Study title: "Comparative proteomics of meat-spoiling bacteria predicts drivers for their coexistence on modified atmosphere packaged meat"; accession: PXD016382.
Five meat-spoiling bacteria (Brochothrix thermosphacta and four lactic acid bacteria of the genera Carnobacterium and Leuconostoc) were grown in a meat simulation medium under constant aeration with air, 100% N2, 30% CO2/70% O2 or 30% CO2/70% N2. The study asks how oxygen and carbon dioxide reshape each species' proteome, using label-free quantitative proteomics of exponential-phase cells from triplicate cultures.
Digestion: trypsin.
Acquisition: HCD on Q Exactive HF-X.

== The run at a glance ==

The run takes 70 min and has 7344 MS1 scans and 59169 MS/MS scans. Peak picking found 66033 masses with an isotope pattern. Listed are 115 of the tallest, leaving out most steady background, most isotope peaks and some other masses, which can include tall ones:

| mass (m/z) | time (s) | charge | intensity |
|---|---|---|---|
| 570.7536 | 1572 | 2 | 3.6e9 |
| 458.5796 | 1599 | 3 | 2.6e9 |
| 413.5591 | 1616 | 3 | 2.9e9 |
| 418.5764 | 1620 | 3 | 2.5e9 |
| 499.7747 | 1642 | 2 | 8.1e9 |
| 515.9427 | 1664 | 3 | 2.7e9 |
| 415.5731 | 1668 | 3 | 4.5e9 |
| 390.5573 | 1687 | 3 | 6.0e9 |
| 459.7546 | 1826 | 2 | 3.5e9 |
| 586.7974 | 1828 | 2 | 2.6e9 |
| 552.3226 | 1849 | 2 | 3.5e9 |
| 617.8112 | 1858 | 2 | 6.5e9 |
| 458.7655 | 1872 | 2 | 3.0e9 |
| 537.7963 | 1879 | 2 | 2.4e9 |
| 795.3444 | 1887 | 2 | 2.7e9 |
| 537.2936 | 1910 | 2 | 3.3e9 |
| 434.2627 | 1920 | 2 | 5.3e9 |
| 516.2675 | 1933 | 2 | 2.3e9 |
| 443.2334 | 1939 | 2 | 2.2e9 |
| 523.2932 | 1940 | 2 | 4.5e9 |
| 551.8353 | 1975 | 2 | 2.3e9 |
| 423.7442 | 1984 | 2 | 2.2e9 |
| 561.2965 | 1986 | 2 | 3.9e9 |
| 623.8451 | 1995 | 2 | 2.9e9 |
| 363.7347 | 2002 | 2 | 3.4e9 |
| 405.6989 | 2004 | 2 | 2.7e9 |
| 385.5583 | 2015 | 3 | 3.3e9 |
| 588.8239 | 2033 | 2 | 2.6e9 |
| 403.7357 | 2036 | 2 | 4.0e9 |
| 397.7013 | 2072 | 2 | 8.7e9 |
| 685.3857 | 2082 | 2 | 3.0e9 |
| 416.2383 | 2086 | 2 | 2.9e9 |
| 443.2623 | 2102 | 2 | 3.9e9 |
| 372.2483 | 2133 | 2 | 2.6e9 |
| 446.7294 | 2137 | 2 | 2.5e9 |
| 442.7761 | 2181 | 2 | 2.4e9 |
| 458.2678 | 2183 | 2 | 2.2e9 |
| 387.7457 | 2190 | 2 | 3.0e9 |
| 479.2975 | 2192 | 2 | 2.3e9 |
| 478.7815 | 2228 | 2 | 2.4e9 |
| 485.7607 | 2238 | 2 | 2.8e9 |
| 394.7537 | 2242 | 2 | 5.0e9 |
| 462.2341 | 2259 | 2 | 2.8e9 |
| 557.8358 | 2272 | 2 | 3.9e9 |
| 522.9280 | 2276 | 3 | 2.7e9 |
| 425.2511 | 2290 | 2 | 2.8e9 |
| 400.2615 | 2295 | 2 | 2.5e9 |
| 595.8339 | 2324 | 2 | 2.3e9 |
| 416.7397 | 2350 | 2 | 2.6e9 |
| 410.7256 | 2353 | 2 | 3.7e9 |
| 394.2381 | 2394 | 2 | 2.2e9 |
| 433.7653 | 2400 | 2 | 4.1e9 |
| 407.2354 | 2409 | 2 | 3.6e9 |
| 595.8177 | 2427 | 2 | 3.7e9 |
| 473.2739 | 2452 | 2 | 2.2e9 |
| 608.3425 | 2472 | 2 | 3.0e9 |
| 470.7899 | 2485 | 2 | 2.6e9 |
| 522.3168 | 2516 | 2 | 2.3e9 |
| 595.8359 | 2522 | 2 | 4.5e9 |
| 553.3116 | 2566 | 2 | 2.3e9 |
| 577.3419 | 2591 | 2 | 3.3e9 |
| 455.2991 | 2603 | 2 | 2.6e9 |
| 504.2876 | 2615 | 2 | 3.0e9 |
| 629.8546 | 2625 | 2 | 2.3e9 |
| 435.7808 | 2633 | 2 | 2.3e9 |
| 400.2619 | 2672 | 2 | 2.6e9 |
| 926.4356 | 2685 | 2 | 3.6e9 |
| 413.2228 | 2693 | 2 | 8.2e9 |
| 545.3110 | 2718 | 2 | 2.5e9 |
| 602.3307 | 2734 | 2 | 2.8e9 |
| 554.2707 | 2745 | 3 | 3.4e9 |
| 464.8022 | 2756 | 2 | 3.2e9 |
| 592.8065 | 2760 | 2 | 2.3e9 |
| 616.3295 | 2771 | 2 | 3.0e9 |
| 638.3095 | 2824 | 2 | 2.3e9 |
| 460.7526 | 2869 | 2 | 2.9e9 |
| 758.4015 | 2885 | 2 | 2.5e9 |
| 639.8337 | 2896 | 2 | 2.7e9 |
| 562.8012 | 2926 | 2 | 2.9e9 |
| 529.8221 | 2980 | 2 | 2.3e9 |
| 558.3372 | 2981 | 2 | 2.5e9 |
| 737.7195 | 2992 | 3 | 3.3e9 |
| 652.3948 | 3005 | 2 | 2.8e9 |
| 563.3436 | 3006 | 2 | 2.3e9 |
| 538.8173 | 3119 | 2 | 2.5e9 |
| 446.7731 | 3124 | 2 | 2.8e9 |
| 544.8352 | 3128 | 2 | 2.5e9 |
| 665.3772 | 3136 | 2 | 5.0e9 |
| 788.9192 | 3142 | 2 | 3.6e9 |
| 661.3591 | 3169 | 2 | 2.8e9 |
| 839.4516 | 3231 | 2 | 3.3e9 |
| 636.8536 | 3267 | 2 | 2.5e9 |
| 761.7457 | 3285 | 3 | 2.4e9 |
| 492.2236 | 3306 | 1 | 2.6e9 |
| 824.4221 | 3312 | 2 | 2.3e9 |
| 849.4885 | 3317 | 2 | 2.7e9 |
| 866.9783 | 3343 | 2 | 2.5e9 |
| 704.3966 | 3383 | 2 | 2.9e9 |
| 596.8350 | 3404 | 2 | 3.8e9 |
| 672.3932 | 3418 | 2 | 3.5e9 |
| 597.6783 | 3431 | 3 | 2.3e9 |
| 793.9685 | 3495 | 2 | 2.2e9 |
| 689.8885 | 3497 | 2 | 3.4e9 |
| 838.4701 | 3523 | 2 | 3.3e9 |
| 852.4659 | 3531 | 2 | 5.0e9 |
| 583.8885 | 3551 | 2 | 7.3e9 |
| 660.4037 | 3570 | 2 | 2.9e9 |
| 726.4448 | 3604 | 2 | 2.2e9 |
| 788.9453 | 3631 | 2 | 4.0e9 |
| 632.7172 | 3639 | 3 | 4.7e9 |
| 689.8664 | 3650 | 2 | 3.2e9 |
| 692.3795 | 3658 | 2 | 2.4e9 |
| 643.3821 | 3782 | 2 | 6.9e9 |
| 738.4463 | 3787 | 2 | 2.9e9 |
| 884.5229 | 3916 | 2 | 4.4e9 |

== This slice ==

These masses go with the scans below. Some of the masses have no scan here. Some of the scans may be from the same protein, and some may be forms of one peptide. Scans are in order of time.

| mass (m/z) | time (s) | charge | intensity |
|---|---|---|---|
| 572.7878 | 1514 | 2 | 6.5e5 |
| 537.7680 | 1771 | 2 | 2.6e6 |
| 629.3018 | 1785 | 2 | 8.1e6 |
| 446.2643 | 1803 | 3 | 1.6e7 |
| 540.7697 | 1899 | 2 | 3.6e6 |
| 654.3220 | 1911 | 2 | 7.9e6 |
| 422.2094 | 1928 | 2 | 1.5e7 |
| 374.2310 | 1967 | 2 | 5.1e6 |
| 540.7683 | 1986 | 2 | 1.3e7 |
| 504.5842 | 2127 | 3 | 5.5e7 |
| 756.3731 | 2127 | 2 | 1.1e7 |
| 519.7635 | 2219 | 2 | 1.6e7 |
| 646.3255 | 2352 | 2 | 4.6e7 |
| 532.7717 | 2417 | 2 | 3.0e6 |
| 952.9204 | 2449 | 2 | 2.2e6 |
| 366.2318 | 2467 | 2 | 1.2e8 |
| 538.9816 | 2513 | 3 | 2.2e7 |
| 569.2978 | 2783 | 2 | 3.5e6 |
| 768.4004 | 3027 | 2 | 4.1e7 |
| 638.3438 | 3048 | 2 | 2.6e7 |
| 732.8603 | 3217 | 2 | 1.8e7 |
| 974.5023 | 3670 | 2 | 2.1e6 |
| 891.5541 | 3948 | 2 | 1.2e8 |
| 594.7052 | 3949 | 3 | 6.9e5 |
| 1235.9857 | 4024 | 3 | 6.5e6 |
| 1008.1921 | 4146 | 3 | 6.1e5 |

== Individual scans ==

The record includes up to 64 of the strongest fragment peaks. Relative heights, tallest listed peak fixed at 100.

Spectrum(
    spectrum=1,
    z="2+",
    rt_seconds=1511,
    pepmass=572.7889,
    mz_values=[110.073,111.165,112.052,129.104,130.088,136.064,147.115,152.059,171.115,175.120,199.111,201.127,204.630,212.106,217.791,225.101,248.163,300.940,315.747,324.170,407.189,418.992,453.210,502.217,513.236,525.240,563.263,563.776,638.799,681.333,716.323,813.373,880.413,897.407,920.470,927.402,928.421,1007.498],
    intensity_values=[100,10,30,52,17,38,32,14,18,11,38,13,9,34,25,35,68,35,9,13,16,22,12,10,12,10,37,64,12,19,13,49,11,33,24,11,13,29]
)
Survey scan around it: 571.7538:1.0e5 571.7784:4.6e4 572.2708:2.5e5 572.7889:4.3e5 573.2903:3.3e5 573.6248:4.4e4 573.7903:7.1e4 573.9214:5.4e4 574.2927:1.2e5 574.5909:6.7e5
Matched peaks:
* 110.073 = imm H
* 248.163 = y2
* 563.776 = precursor-18(2+)
* 129.104 = y1-18
* 225.101 = b2
* 897.407 = b8
* 147.115 = y1
* 1007.498 = y9
* 920.470 = y8
* 681.333 = b6
* 130.088 = y1-17
* 201.127 = internal VT
* 324.170 = b3
* 453.210 = b4
Peptide candidates:
1. HSVEEVTDTK: 99%
Protein: DUF1027 domain-containing protein (BTBSAS_10106, A0A1D2LL36)

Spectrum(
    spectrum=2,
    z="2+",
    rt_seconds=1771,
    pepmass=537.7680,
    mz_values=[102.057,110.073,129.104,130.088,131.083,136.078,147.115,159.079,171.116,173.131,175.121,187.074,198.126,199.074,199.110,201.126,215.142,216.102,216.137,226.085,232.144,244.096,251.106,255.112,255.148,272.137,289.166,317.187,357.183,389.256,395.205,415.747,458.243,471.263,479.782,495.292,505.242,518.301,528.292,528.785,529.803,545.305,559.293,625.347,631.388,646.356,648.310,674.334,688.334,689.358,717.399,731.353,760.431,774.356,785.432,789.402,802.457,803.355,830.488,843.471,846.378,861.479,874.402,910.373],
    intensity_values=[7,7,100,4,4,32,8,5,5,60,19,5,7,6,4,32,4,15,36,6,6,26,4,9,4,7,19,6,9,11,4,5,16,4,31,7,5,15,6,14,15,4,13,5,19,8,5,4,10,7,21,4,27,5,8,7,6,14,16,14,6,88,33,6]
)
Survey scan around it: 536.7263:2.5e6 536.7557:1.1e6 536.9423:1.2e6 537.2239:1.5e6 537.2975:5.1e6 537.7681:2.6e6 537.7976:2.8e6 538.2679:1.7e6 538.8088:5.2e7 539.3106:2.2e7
Matched peaks:
* 173.131 = a2
* 874.402 = y8
* 201.126 = b2
* 175.121 = y1
* 458.243 = y4
* 559.293 = y5
* 688.334 = y6
* 102.057 = imm E
* 232.144 = y2
Peptide candidates:
1. SLADETPEGR: 99%
Protein: Potassium-transporting ATPase ATP-binding subunit (kdpB, A0A2X0RXI4)

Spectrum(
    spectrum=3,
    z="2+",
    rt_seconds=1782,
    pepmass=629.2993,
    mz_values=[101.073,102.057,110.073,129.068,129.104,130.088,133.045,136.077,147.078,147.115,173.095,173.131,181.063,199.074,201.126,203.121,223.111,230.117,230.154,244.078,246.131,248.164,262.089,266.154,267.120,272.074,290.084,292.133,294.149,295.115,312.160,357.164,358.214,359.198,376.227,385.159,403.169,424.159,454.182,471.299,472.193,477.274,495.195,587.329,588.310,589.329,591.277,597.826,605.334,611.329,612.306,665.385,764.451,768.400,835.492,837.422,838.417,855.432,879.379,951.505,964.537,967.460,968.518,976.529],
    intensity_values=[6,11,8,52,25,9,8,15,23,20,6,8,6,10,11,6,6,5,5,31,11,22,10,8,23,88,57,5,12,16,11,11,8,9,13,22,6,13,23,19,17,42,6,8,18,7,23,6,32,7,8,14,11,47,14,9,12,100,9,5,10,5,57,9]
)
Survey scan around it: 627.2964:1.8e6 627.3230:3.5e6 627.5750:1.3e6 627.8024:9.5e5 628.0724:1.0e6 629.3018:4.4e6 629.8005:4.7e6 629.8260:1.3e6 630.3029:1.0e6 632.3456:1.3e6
Matched peaks:
* 855.432 = y7
* 272.074 = b2-18
* 290.084 = b2
* 968.518 = y8
* 768.400 = y6
* 477.274 = y4
* 605.334 = y5
* 129.104 = y1-18
* 248.164 = y2
* 385.159 = b3-18
* 147.115 = y1
* 588.310 = y5-17
* 472.193 = b4-18
* 136.077 = imm Y
* 376.227 = y3
* 201.126 = internal LS
* 102.057 = a1
* 262.089 = a2
* 359.198 = y3-17
* 837.422 = y7-18
* 130.088 = y1-17
* 173.131 = internal LS-28
* 587.329 = y5-18
* 133.045 = imm C(cam)
* 358.214 = y3-18
* 403.169 = b3
* 101.073 = imm Q
* 230.117 = internal QT
* 292.133 = internal YQ
* 230.154 = y2-18
Peptide candidates:
1. EC(cam)LSYQTQTK: 99%
Protein: Epoxyqueuosine reductase (queG, A0A1D2KBD5)
Looks chimeric with: M(ox)FEAVGHPVQK [z=2] - b2 295.115, b3 424.159, y4 471.299, b4 495.195, y6 665.385, y7 764.451, y8 835.492, y9 964.537

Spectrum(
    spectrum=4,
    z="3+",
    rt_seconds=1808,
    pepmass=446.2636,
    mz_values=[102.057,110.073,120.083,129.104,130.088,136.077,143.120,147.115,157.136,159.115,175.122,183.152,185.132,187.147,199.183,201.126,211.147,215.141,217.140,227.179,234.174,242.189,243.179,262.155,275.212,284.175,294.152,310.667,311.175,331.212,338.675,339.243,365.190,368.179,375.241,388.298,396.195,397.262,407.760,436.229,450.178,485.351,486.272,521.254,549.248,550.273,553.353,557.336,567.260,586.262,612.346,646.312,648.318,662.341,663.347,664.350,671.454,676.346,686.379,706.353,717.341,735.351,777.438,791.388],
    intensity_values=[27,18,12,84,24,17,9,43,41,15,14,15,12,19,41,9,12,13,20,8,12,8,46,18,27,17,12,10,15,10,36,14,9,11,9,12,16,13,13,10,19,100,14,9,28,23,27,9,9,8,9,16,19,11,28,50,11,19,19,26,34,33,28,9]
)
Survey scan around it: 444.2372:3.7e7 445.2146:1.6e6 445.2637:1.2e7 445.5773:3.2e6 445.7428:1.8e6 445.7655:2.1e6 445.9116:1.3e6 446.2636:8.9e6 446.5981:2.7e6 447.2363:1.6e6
Matched peaks:
* 485.351 = y4
* 129.104 = y1-18
* 243.179 = y4(2+)
* 147.115 = y1
* 735.351 = b7-18
* 549.248 = b5-18
* 102.057 = a1
* 275.212 = y2
* 130.088 = y1-17
* 450.178 = b4-18
* 648.318 = b6-18
* 110.073 = imm H
* 339.243 = internal PLK
* 388.298 = y3
* 368.179 = b7-18(2+)
* 671.454 = y6
* 567.260 = b5
Peptide candidates:
1. ENSHVVSVPLKK: 99%
Protein: Copper resistance protein CopC (CNY62_04040, A0A1D2LUU7)

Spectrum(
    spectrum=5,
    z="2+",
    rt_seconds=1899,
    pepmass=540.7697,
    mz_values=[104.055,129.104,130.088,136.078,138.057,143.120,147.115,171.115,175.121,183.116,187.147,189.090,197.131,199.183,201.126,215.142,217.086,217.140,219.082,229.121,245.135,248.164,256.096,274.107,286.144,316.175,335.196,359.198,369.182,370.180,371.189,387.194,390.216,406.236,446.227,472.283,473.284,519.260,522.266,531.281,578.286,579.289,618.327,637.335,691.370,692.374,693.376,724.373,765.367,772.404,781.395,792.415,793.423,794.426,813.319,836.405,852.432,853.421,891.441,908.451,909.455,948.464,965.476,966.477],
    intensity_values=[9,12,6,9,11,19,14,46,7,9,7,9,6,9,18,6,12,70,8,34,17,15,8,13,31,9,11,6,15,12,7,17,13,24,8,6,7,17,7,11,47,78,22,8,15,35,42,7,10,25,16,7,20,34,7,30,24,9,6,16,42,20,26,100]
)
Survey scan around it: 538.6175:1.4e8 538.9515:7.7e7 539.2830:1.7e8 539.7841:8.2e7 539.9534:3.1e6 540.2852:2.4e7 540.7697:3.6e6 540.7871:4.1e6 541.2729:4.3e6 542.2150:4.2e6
Matched peaks:
* 217.140 = a2
* 836.405 = y8
* 772.404 = y8-64
* 618.327 = y6
* 245.135 = b2
* 519.260 = y5
* 390.216 = y4
* 765.367 = y7
* 316.175 = b3
* 104.055 = imm M
* 175.121 = y1
Peptide candidates:
1. MIAM(ox)VEGSAR: 99%
Protein: Potassium-transporting ATPase ATP-binding subunit (kdpB, A0A2X0RXI4)

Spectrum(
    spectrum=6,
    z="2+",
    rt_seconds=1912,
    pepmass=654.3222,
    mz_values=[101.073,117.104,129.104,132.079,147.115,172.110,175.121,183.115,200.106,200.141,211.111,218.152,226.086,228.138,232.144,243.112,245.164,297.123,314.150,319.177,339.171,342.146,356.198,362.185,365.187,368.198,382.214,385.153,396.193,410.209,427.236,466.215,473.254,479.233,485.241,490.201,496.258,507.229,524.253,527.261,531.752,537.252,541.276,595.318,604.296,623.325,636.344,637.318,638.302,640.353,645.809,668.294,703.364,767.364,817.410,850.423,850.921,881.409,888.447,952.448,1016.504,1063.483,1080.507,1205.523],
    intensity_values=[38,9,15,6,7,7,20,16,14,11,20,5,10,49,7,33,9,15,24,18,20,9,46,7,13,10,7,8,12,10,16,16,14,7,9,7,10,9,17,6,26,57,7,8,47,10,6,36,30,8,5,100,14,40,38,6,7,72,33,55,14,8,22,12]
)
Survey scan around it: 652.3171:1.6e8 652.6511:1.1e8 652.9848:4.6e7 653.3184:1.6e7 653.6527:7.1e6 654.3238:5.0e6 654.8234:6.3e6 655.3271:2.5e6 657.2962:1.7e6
Matched peaks:
* 668.294 = y6
* 881.409 = y8
* 537.252 = y5
* 952.448 = y9
* 228.138 = b2
* 604.296 = y6-64
* 356.198 = b3
* 767.364 = y7
* 101.073 = imm Q
* 817.410 = y8-64
* 243.112 = internal NQ
* 888.447 = y9-64
* 531.752 = y10-18(2+)
* 314.150 = internal NQA
* 1080.507 = y10
* 339.171 = b3-17
* 175.121 = y1
* 211.111 = b2-17
* 319.177 = y3
* 524.253 = b5-17
* 466.215 = y4
* 427.236 = b4
* 1016.504 = y10-64
* 703.364 = y7-64
* 473.254 = y5-64
* 200.106 = internal QA
* 200.141 = a2
* 410.209 = b4-17
* 623.325 = b6-17
* 1063.483 = y10-17
* 640.353 = b6
* 541.276 = b5
* 172.110 = internal QA-28
* 232.144 = y2
* 645.809 = precursor-17(2+)
Peptide candidates:
1. LNQANVMAM(ox)SGR: 99%
Protein: Potassium-transporting ATPase ATP-binding subunit (kdpB, A0A2X0RXI4)

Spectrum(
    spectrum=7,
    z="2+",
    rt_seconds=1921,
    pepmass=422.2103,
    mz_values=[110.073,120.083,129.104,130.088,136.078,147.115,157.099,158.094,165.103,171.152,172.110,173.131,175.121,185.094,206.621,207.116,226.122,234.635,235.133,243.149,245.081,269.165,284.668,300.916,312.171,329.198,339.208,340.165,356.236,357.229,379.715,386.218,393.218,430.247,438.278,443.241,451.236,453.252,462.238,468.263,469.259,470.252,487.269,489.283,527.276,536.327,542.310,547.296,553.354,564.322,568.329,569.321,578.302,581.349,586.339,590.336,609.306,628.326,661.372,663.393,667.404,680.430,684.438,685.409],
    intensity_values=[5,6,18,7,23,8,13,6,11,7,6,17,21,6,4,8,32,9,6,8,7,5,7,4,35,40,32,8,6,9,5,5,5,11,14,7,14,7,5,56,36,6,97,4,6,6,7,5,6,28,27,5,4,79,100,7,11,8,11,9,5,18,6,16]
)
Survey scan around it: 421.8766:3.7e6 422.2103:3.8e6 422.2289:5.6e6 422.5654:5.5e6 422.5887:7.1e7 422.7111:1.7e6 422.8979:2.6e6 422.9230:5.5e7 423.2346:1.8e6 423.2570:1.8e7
Matched peaks:
* 136.078 = imm Y
* 175.121 = y1
* 609.306 = y5
* 207.116 = a2
* 120.083 = imm F
* 158.094 = y1-17
* 462.238 = y4
Peptide candidates:
1. YAFASER: 90%
Protein: Putative phosphatidylglycerol lysyltransferase (BTBSAS_260009, A0A1D2JS79)

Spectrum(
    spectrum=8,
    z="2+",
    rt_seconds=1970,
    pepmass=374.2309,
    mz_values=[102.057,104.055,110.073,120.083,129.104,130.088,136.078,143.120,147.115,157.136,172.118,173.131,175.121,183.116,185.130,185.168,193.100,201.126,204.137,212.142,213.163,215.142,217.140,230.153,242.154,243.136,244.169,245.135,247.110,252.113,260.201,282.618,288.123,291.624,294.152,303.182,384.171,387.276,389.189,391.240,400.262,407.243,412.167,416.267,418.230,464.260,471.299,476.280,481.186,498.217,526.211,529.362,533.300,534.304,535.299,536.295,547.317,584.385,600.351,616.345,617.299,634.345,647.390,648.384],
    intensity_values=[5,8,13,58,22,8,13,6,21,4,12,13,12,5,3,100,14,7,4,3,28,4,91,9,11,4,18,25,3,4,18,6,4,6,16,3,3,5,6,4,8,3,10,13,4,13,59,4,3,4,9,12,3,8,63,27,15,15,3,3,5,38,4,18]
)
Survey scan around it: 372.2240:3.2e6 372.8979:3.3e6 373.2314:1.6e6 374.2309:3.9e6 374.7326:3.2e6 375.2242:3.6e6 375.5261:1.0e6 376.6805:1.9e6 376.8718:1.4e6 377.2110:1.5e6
Matched peaks:
* 185.168 = a2
* 535.299 = y5
* 471.299 = y5-64
* 213.163 = b2
* 129.104 = y1-18
* 147.115 = y1
* 648.384 = y6
* 294.152 = y2
* 584.385 = y6-64
* 464.260 = y4
* 242.154 = internal LAG
* 230.153 = y2-64
* 130.088 = y1-17
* 104.055 = imm M
* 400.262 = y4-64
* 389.189 = internal AGLM(ox)
Peptide candidates:
1. VLAGLM(ox)K: 98%
Protein: Malonyl CoA-acyl carrier protein transacylase (fabD, A0A1D2KXC7)

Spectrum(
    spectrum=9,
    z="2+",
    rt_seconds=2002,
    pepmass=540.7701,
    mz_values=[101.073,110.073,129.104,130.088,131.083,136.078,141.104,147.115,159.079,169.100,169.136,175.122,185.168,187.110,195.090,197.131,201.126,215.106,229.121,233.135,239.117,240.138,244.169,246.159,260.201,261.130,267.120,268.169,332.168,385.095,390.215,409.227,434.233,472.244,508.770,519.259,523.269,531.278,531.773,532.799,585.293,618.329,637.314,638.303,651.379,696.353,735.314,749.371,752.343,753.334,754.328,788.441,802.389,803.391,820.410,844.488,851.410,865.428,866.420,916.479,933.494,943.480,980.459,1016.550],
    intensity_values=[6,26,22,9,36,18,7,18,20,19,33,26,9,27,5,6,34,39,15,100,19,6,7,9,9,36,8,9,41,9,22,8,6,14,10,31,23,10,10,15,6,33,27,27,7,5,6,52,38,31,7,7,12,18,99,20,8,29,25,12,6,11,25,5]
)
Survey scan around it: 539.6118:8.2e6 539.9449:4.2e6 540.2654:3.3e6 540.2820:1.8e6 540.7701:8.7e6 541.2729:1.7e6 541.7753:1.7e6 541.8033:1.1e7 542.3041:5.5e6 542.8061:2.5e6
The same precursor as scan 5, but 2 min later. A modification may sit on another residue here, which would move the fragments between the two sites. Shared peaks include scan 5's y1, y4, y5 and y6.
Matched peaks:
* 233.135 = a2
* 820.410 = y8
* 749.371 = y7
* 332.168 = b3
* 261.130 = b2
* 618.329 = y6
* 519.259 = y5
* 175.122 = y1
* 390.215 = y4
* 508.770 = precursor-64(2+)
* 268.169 = b3-64
* 246.159 = y2
* 933.494 = y9
* 197.131 = b2-64
Peptide candidates:
1. M(ox)IAMVEGSAR: 99%
Protein: Potassium-transporting ATPase ATP-binding subunit (kdpB, A0A2X0RXI4)

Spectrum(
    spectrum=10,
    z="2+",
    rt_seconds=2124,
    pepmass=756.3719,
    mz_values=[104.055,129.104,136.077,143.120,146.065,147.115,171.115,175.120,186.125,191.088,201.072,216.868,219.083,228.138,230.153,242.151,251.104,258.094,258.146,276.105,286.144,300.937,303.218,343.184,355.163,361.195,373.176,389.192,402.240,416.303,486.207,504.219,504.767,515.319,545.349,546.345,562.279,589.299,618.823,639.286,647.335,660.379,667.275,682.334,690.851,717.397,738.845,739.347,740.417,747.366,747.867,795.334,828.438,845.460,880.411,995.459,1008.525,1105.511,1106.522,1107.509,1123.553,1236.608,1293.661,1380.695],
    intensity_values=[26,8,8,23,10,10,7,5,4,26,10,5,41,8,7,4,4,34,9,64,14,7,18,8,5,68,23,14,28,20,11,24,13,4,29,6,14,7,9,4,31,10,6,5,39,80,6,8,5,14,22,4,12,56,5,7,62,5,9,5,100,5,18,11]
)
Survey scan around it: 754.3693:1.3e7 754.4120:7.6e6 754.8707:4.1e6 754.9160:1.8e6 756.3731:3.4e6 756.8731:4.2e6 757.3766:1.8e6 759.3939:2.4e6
Matched peaks:
* 1123.553 = y9
* 717.397 = y6
* 361.195 = a4
* 276.105 = b3
* 1008.525 = y8
* 845.460 = y7
* 219.083 = b2
* 690.851 = y12(2+)
* 258.094 = b3-18
* 647.335 = y11(2+)
* 545.349 = y4
* 191.088 = a2
* 104.055 = imm M
* 504.219 = b5
* 373.176 = internal SGID
* 143.120 = internal GI-28
* 747.867 = precursor-18(2+) M+1
* 416.303 = y3
* 1293.661 = y11
* 303.218 = y2
* 389.192 = b4
* 747.366 = precursor-18(2+)
* 286.144 = internal GID
* 562.279 = y9(2+)
* 504.767 = y8(2+)
* 828.438 = y7-17
* 486.207 = b5-18
* 1380.695 = y12
* 147.115 = y1
* 201.072 = b2-18
* 660.379 = y5
* 258.146 = internal SGI
* 618.823 = y10(2+)
* 1106.522 = y9-17
* 129.104 = y1-18
* 136.077 = imm Y
* 171.115 = internal GI
* 682.334 = y12-17(2+)
Peptide candidates:
1. MSGIDYQGDEIRK: 99%
Protein: Potassium-transporting ATPase ATP-binding subunit (kdpB, A0A2X0RXI4)

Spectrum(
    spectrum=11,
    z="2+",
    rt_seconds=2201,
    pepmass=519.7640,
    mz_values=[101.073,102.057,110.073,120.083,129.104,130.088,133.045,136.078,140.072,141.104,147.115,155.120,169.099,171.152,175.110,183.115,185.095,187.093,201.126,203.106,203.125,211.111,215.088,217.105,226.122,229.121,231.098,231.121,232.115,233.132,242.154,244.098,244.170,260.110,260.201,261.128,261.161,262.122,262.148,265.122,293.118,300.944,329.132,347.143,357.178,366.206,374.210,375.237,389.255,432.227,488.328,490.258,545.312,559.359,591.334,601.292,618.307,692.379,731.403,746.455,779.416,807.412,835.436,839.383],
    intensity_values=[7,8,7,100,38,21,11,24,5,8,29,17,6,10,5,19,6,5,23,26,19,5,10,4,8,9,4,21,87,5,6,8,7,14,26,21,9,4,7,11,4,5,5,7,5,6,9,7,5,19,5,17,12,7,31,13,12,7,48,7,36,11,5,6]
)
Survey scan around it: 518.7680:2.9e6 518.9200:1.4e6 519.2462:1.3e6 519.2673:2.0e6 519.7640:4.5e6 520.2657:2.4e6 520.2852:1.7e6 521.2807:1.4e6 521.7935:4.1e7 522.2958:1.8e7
Matched peaks:
* 120.083 = imm F
* 232.115 = a2
* 129.104 = y1-18
* 779.416 = y7
* 147.115 = y1
* 130.088 = y1-17
* 432.227 = y4
* 260.110 = b2
* 545.312 = y5
* 133.045 = a1
* 261.161 = y2
* 347.143 = b3
* 692.379 = y6
* 329.132 = b3-18
Peptide candidates:
1. C(cam)VSFIGNNK: 99%
Protein: 3-dehydroquinate dehydratase (aroD, A0A1D2KP01)

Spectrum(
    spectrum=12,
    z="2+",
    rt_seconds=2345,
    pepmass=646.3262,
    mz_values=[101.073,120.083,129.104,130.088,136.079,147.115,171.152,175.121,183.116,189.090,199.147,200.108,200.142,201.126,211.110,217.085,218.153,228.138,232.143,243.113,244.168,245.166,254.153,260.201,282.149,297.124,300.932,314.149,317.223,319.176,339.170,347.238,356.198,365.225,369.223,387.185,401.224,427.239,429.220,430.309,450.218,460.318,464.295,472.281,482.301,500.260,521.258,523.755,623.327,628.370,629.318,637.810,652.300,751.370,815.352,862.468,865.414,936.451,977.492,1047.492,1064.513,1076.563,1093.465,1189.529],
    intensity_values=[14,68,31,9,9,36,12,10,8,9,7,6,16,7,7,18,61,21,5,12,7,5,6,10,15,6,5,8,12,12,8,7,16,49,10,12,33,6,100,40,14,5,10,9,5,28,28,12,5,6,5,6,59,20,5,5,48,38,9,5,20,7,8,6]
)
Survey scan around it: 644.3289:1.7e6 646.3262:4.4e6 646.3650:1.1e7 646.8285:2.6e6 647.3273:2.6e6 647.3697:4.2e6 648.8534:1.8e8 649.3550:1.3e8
Compared with scan 6, this peptide measures about 15.99 Da lighter. The peaks in common include that scan's b2, b3, b4, y1, y2 and y3. Shifted by that mass: that scan's y4 to 450.218, y5 to 521.258, y6 to 652.300, y7 to 751.370, y8 to 865.414.
Matched peaks:
* 652.300 = y6
* 865.414 = y8
* 936.451 = y9
* 521.258 = y5
* 228.138 = b2
* 1064.513 = y10
* 751.370 = y7
* 200.142 = a2
* 356.198 = b3
* 101.073 = imm Q
* 450.218 = y4
* 523.755 = y10-18(2+)
* 319.176 = y3
* 175.121 = y1
* 339.170 = b3-17
* 314.149 = internal NQA
* 211.110 = b2-17
* 427.239 = b4
* 637.810 = precursor-17(2+)
* 1047.492 = y10-17
* 232.143 = y2
* 623.327 = b6-17
Peptide candidates:
1. LNQANVMAMSGR: 99%
Protein: Potassium-transporting ATPase ATP-binding subunit (kdpB, A0A2X0RXI4)

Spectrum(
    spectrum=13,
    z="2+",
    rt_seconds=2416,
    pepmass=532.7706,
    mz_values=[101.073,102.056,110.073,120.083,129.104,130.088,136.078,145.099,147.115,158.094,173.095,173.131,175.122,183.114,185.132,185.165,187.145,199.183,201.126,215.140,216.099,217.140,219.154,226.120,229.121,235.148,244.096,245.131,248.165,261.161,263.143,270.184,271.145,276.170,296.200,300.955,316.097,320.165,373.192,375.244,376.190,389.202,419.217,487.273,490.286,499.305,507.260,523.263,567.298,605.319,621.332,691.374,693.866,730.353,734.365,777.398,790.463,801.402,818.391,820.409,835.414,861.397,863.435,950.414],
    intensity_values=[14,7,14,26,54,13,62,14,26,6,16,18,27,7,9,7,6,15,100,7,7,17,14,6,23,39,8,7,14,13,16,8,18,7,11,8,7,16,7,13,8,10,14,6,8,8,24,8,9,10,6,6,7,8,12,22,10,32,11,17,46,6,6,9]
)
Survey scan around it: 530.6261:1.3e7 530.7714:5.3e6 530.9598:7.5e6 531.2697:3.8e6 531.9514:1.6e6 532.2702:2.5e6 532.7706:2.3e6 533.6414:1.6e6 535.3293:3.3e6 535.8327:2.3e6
Matched peaks:
* 201.126 = a2
* 129.104 = y1-18
* 835.414 = y7
* 147.115 = y1
* 229.121 = b2
* 248.165 = y2
* 130.088 = y1-17
* 734.365 = y6
* 818.391 = y7-17
* 605.319 = y5
* 490.286 = y4
* 523.263 = precursor-18(2+)
* 102.056 = imm E
Peptide candidates:
1. DLTEDELTK selected as M+1: 90%
Protein: Small ribosomal subunit protein uS13 (rpsM, A0A1D2JVK1)

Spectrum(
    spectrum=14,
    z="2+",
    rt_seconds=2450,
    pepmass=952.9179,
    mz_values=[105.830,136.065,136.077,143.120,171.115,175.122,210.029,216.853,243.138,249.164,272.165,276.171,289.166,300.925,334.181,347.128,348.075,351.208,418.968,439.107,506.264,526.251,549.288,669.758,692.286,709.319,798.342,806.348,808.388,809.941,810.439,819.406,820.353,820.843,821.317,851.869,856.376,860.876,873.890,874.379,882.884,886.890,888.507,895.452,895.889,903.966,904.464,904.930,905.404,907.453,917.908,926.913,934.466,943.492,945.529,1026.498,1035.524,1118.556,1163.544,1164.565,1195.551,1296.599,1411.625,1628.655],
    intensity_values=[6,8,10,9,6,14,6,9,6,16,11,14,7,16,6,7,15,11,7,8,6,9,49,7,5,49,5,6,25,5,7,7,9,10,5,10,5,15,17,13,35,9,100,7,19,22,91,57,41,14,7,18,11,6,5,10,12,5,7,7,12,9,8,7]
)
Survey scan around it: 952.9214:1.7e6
Matched peaks:
* 709.319 = y5
* 549.288 = y4
* 808.388 = y6
* 249.164 = a2
* 175.122 = y1
* 907.453 = y7
* 1195.551 = y9
* 1035.524 = y8
* 136.077 = imm Y
* 1296.599 = y10
* 1411.625 = y11
* 289.166 = y2
* 334.181 = b3
* 692.286 = y5-17
Peptide candidates:
1. LYGC(cam)DTC(cam)QVVC(cam)PYNR: 99%
Protein: Epoxyqueuosine reductase (queG, A0A1D2KBD5)

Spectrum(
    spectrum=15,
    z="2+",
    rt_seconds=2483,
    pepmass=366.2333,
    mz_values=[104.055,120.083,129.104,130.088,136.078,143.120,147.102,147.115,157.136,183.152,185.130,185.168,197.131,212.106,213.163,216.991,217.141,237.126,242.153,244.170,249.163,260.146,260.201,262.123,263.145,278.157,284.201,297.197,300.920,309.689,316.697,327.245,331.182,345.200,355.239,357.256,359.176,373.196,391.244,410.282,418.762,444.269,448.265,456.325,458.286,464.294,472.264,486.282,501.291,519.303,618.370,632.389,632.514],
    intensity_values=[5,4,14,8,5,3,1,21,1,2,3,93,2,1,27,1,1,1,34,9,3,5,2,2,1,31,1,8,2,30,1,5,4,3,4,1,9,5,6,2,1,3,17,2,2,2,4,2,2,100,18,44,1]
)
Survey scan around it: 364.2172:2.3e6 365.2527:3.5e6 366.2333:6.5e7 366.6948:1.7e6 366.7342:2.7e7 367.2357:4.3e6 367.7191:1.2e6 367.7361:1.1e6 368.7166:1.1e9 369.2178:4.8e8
Against scan 8, this peptide measures about 16.00 Da lighter. Recurring here: scan 8's b2 and y1. Moved by the same mass: that scan's y2 to 278.157, y4 to 448.265, y5 to 519.303, y6 to 632.389.
Matched peaks:
* 519.303 = y5
* 185.168 = a2
* 632.389 = y6
* 242.153 = internal LAG
* 278.157 = y2
* 213.163 = b2
* 147.115 = y1
* 448.265 = y4
* 129.104 = y1-18
* 130.088 = y1-17
* 391.244 = y3
* 260.146 = y2-18
* 373.196 = internal AGLM
* 104.055 = imm M
* 355.239 = internal LAGL
* 185.130 = internal LA
* 316.697 = y6(2+)
* 157.136 = internal LA-28
* 284.201 = b3
Peptide candidates:
1. VLAGLMK: 99%
Protein: Malonyl CoA-acyl carrier protein transacylase (fabD, A0A1D2KXC7)

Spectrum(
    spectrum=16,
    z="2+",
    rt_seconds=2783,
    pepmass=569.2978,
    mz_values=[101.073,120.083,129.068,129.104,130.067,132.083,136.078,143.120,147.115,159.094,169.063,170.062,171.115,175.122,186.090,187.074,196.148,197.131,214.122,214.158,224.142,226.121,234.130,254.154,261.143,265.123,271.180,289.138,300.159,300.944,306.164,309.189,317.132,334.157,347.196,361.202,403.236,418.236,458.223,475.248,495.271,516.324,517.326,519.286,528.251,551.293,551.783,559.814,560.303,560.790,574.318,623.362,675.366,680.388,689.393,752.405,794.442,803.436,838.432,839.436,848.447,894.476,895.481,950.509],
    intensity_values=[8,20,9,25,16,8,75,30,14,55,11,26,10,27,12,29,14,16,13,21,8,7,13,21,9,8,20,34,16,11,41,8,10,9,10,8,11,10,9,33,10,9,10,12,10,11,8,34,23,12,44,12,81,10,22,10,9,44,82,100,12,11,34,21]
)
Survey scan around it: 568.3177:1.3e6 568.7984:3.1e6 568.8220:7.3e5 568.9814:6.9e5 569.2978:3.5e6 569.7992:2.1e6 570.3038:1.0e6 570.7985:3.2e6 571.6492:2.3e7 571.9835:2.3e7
Matched peaks:
* 838.432 = y6
* 675.366 = y5
* 136.078 = imm Y
* 159.094 = imm W
* 574.318 = y4
* 475.248 = y3
* 187.074 = b2
* 175.122 = y1
* 300.159 = b3
* 169.063 = b2-18
* 458.223 = y3-17
* 361.202 = y2
Peptide candidates:
1. EGIYTVNWR: 99%
Protein: Copper resistance protein CopC (CNY62_04040, A0A1D2LUU7)
Looks chimeric with: GAGISETFTVR [z=2] - b2 129.068, b3 186.090, y5 623.362, y6 752.405, y7 839.436

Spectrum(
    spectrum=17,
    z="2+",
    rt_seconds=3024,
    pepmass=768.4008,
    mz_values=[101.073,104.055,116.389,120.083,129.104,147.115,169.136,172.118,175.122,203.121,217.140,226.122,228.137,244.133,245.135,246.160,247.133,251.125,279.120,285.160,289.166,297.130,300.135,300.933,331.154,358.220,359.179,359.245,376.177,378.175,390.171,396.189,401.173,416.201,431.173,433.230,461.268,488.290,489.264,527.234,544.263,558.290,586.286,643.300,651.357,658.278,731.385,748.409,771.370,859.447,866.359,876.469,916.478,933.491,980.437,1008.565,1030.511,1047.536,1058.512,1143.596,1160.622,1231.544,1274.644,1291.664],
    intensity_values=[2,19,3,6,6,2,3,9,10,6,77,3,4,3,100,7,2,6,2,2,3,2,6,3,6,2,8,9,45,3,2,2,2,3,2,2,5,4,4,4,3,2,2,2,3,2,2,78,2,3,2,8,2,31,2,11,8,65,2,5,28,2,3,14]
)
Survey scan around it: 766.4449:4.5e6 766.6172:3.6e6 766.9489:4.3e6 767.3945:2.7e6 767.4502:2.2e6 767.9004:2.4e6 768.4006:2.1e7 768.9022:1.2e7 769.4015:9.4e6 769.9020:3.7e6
Matched peaks:
* 245.135 = b2
* 748.409 = y6
* 217.140 = a2
* 1047.536 = y9
* 376.177 = b3
* 933.491 = y8
* 1160.622 = y10
* 104.055 = imm M
* 1291.664 = y11
* 175.122 = y1
* 359.245 = y3
* 359.179 = internal MIN
* 1030.511 = y9-17
* 876.469 = y7
* 246.160 = y2
* 300.135 = internal NGQ
* 461.268 = a4
* 1143.596 = y10-17
* 228.137 = internal IN
* 489.264 = b4
* 488.290 = y4
* 416.201 = internal MING
* 651.357 = y5
* 1274.644 = y11-17
* 226.122 = internal QP
* 859.447 = y7-17
* 586.286 = b5-17
* 285.160 = internal ING
* 643.300 = b6-17
* 731.385 = y6-17
* 101.073 = imm Q
* 390.171 = internal PYE
* 358.220 = internal LMI
* 771.370 = b7-17
Peptide candidates:
1. MLMINGQPYEIAR: 99%
Protein: DUF1027 domain-containing protein (BTBSAS_10106, A0A1D2LL36)

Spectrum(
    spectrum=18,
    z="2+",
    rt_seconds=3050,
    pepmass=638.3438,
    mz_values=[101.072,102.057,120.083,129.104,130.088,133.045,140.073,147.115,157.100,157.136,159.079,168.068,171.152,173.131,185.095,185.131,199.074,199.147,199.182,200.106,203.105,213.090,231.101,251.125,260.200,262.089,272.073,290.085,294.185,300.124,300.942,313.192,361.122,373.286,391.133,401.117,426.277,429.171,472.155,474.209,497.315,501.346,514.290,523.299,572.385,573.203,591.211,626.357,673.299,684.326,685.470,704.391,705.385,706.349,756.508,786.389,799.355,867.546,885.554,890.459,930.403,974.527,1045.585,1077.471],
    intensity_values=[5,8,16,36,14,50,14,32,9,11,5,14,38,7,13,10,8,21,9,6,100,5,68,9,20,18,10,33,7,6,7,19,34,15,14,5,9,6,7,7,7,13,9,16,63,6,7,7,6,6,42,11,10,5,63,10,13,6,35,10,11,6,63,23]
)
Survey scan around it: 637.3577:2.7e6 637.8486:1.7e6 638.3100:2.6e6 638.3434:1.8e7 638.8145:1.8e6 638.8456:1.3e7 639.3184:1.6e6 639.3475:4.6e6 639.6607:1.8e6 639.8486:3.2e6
Matched peaks:
* 203.105 = a2
* 231.101 = b2
* 756.508 = y7
* 572.385 = y5
* 1045.585 = y9
* 133.045 = imm C(cam)
* 685.470 = y6
* 129.104 = y1-18
* 885.554 = y8
* 361.122 = internal C(cam)EA
* 290.085 = internal EC(cam)
* 147.115 = y1
* 260.200 = y2
* 313.192 = internal IAQ
* 262.089 = internal EC(cam)-28
* 523.299 = y9(2+)
* 373.286 = y3
* 130.088 = y1-17
* 391.133 = b3
* 501.346 = y4
* 157.136 = internal AI-28
* 272.073 = internal EC(cam)-18
* 185.131 = internal AI
* 426.277 = internal IAQL
* 514.290 = y9-18(2+)
* 102.057 = imm E
* 474.209 = internal C(cam)EAI
* 591.211 = b5
* 573.203 = b5-18
* 200.106 = internal AQ
* 867.546 = y8-18
* 213.090 = b2-18
* 101.072 = imm Q
Peptide candidates:
1. TEC(cam)EAIAQLIK: 99%
Protein: 3-dehydroquinate dehydratase (aroD, A0A1D2KP01)
Looks chimeric with: VVFMDSSTDFK [z=2] - b2 199.147, y2 294.185, y6 684.326, y7 799.355, y8 930.403, y9 1077.471

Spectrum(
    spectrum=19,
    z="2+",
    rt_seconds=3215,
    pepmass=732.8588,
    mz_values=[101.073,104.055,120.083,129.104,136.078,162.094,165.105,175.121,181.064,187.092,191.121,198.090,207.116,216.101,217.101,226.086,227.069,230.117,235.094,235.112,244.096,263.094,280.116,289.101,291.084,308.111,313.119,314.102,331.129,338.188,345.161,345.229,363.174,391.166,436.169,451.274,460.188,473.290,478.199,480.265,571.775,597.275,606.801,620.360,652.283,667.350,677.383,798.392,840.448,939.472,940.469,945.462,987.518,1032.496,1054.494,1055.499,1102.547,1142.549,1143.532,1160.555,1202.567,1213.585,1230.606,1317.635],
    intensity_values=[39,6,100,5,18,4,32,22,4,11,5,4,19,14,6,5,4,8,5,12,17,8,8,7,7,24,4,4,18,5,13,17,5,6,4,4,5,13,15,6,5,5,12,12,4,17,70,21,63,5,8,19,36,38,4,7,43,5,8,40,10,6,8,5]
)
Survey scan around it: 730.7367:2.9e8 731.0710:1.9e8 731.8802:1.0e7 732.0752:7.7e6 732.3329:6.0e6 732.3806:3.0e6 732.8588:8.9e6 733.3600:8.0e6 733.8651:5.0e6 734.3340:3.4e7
Matched peaks:
* 120.083 = imm F
* 677.383 = y6
* 840.448 = y7
* 1102.547 = y9
* 101.073 = imm Q
* 987.518 = y8
* 175.121 = y1
* 207.116 = a2
* 331.129 = internal SQD
* 136.078 = imm Y
* 345.229 = y3
* 244.096 = internal QD
* 478.199 = b4
* 216.101 = internal SQ
* 473.290 = y4
* 345.161 = b3-18
* 606.801 = y10-18(2+)
* 235.112 = b2
* 620.360 = y5
* 1230.606 = y10
* 1213.585 = y10-17
* 217.101 = b2-18
* 391.166 = internal QDF
* 1317.635 = y11
* 460.188 = b4-18
* 363.174 = b3
* 198.090 = internal SQ-18
* 313.119 = internal SQD-18
Peptide candidates:
1. FSQDFYGFQGLR: 99%
Protein: Putative phosphatidylglycerol lysyltransferase (BTBSAS_260009, A0A1D2JS79)

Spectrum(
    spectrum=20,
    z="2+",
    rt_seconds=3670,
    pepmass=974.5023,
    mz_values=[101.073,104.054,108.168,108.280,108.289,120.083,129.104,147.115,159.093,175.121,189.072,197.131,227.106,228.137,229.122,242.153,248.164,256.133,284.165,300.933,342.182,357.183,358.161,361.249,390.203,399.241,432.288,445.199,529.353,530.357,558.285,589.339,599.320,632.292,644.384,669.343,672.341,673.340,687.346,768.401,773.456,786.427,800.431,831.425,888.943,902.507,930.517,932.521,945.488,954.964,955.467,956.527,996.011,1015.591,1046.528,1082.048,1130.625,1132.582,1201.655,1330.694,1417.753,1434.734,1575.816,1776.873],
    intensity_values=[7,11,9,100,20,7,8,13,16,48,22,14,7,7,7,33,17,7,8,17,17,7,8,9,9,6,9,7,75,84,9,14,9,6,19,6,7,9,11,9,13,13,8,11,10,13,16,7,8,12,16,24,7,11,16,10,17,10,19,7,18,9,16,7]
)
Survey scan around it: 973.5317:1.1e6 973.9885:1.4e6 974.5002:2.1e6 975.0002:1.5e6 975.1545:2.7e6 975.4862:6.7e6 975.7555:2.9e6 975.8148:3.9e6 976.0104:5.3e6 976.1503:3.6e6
Matched peaks:
* 175.121 = y1
* 242.153 = b3
* 1201.655 = y11
* 1417.753 = y13
* 1130.625 = y10
* 1575.816 = y15
* 589.339 = y5
* 773.456 = y7
* 902.507 = y8
* 104.054 = imm M
* 1015.591 = y9
* 1330.694 = y12
Peptide candidates:
1. AAVMGTSEADLEAILETAR: 99%
Protein: Malonyl CoA-acyl carrier protein transacylase (fabD, A0A1D2KXC7)

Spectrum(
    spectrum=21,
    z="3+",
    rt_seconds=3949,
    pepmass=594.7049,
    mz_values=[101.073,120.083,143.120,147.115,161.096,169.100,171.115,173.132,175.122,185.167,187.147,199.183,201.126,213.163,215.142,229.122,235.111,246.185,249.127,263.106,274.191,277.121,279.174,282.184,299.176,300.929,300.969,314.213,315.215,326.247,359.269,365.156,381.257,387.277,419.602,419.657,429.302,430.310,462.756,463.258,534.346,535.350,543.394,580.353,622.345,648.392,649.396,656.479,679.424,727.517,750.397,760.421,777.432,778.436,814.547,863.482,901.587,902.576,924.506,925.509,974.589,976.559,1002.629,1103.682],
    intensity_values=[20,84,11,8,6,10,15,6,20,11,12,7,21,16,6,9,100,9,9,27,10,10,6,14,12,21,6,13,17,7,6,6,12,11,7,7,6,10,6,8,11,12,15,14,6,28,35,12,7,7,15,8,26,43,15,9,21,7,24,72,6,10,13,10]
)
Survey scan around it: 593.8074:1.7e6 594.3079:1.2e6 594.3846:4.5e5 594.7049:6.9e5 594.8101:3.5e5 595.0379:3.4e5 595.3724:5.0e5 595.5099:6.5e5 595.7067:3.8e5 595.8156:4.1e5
Matched peaks:
* 901.587 = y9
* 101.073 = imm Q
* 171.115 = b2
* 543.394 = y5
* 814.547 = y8
* 580.353 = b6
* 282.184 = internal PAL
* 1002.629 = y10
* 314.213 = internal LVT
* 381.257 = internal PALV
* 656.479 = y6
* 299.176 = b3
* 143.120 = a2
* 430.310 = y4
* 1103.682 = y11
* 246.185 = y2
* 147.115 = y1
* 727.517 = y7
* 679.424 = b7
* 359.269 = y3
Peptide candidates:
1. VAQPALVTTSSALLALVK: 99%
Protein: Malonyl CoA-acyl carrier protein transacylase (fabD, A0A1D2KXC7)

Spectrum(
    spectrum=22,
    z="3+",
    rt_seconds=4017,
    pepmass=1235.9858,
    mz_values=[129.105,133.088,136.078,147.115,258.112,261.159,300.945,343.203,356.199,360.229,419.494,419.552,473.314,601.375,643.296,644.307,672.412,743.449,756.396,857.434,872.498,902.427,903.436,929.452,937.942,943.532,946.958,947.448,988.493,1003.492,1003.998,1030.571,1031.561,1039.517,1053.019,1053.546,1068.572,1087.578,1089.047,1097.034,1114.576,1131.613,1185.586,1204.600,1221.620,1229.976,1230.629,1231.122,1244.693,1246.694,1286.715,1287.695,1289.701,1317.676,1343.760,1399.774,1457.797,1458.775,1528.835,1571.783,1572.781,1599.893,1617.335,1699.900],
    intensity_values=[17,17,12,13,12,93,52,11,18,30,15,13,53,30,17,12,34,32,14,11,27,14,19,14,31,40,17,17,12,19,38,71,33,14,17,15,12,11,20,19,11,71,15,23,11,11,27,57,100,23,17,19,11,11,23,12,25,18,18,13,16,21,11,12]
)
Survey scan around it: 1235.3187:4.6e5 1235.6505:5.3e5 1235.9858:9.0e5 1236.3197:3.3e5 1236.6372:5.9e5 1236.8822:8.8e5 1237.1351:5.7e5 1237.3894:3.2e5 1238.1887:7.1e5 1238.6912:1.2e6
Matched peaks:
* 1244.693 = y12
* 261.159 = y2
* 1030.571 = y10
* 1131.613 = y11
* 1231.122 = b25(2+) M+1
* 473.314 = y4
* 943.532 = y9
* 1003.998 = b20(2+) M+1
* 672.412 = y6
* 743.449 = y7
* 937.942 = b19-18(2+)
* 601.375 = y5
* 360.229 = y3
* 1230.629 = b25(2+)
* 872.498 = y8
* 1457.797 = y14
* 1343.760 = y13
* 1599.893 = y16
* 1003.492 = b20(2+)
* 903.436 = b9-18 M+1
* 356.199 = internal VAAN
* 1528.835 = y15
* 946.958 = b19(2+)
* 1053.019 = b21(2+)
* 129.105 = y1-18
* 902.427 = b9-18
* 147.115 = y1
* 136.078 = imm Y
* 258.112 = b3
* 343.203 = y3-17
* 1221.620 = b25-18(2+)
* 1114.576 = y11-17
Peptide candidates:
1. EAGITADYVAGHSLGEYSALVAANVLTSAEAAQLVNK selected as M+2: 99%
Protein: Malonyl CoA-acyl carrier protein transacylase (fabD, A0A1D2KXC7)

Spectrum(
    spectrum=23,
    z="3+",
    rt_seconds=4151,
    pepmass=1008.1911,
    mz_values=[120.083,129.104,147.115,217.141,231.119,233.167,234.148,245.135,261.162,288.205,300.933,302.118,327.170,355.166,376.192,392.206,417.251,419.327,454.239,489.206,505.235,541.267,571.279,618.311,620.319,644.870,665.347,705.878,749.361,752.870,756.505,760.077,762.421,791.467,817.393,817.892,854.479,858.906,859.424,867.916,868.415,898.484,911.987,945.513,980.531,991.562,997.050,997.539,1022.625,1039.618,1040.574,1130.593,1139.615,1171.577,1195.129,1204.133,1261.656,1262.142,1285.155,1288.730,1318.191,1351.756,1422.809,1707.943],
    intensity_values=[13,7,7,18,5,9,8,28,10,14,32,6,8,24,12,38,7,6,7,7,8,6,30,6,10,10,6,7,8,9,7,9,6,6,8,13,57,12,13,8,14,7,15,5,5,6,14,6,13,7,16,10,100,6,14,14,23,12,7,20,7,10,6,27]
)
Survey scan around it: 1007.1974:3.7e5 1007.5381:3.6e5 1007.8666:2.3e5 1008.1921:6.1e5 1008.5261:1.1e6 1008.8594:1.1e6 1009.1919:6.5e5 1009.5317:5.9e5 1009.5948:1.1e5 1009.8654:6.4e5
Matched peaks:
* 355.166 = b4
* 1288.730 = y12
* 868.415 = b16(2+) M+1
* 120.083 = imm F
* 817.892 = b15(2+) M+1
* 858.906 = b16-18(2+)
* 644.870 = y12(2+)
* 752.870 = b14(2+)
* 867.916 = b16(2+)
* 817.393 = b15(2+)
* 327.170 = a4
* 234.148 = y2
* 1285.155 = y23(2+)
* 129.104 = y1-18
* 454.239 = b5
* 147.115 = y1
* 991.562 = y9
* 541.267 = b6
Peptide candidates:
1. SN(-nh3)GLVSLVSHHNFEETPSLEAMVTLLSK: 35%
2. none of these: 65%
Protein: 3-dehydroquinate dehydratase (aroD, A0A1D2KP01), if the peptide is right

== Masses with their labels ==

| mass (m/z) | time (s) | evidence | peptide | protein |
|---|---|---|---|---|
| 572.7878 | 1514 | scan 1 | HSVEEVTDTK | DUF1027 domain-containing protein (A0A1D2LL36) |
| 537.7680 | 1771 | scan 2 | SLADETPEGR | kdpB |
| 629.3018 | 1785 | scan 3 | EC(cam)LSYQTQTK | queG |
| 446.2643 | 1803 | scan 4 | ENSHVVSVPLKK | Copper resistance protein CopC (A0A1D2LUU7) |
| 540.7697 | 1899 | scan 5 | MIAM(ox)VEGSAR | kdpB |
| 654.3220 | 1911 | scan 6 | LNQANVMAM(ox)SGR | kdpB |
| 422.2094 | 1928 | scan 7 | YAFASER | Putative phosphatidylglycerol lysyltransferase (A0A1D2JS79) |
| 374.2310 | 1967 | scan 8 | VLAGLM(ox)K | fabD |
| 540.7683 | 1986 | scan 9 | M(ox)IAMVEGSAR | kdpB |
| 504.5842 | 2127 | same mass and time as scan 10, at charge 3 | MSGIDYQGDEIRK | kdpB |
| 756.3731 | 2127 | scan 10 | MSGIDYQGDEIRK | kdpB |
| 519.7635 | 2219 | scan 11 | C(cam)VSFIGNNK | aroD |
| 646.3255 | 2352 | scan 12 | LNQANVMAMSGR | kdpB |
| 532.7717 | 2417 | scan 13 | DLTEDELTK selected as M+1 | rpsM |
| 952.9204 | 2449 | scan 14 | LYGC(cam)DTC(cam)QVVC(cam)PYNR | queG |
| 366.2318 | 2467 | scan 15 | VLAGLMK | fabD |
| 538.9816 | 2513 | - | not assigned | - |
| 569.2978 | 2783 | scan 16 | EGIYTVNWR | Copper resistance protein CopC (A0A1D2LUU7) |
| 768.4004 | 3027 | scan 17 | MLMINGQPYEIAR | DUF1027 domain-containing protein (A0A1D2LL36) |
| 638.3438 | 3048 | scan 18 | TEC(cam)EAIAQLIK | aroD |
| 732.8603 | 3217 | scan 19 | FSQDFYGFQGLR | Putative phosphatidylglycerol lysyltransferase (A0A1D2JS79) |
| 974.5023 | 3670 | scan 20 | AAVMGTSEADLEAILETAR | fabD |
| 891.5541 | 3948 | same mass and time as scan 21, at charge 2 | VAQPALVTTSSALLALVK | fabD |
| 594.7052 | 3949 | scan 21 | VAQPALVTTSSALLALVK | fabD |
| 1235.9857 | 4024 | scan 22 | EAGITADYVAGHSLGEYSALVAANVLTSAEAAQLVNK selected as M+2 | fabD |
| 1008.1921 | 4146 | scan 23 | SN(-nh3)GLVSLVSHHNFEETPSLEAMVTLLSK (only a guess) | aroD, if the peptide is right |

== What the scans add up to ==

- Scans 1 and 17: 2 peptides of DUF1027 domain-containing protein (BTBSAS_10106, A0A1D2LL36). These scans cover residues 1-13 and 116-125 of its 135 residues.
- Scans 2, 5, 6, 9, 10 and 12: 4 peptides of Potassium-transporting ATPase ATP-binding subunit (kdpB, A0A2X0RXI4). These scans cover residues 198-207, 283-294, 342-351 and 384-396 of its 683 residues.
- Scans 3 and 14: 2 peptides of Epoxyqueuosine reductase (queG, A0A1D2KBD5). These scans cover residues 213-222 and 237-251 of its 382 residues.
- Scans 4 and 16: 2 peptides of Copper resistance protein CopC (CNY62_04040, A0A1D2LUU7). These scans cover residues 91-102 and 106-114 of its 554 residues.
- Scans 7 and 19: 2 peptides of Putative phosphatidylglycerol lysyltransferase (BTBSAS_260009, A0A1D2JS79). These scans cover residues 780-786 and 794-805 of its 875 residues.
- Scans 8, 15, 20, 21 and 22: 4 peptides of Malonyl CoA-acyl carrier protein transacylase (fabD, A0A1D2KXC7). These scans cover residues 61-115, 129-147 and 278-284 of its 311 residues.
- Scans 11 and 18: 2 peptides of 3-dehydroquinate dehydratase (aroD, A0A1D2KP01). These scans cover residues 20-28 and 62-72 of its 250 residues. Scan 23 may belong here too.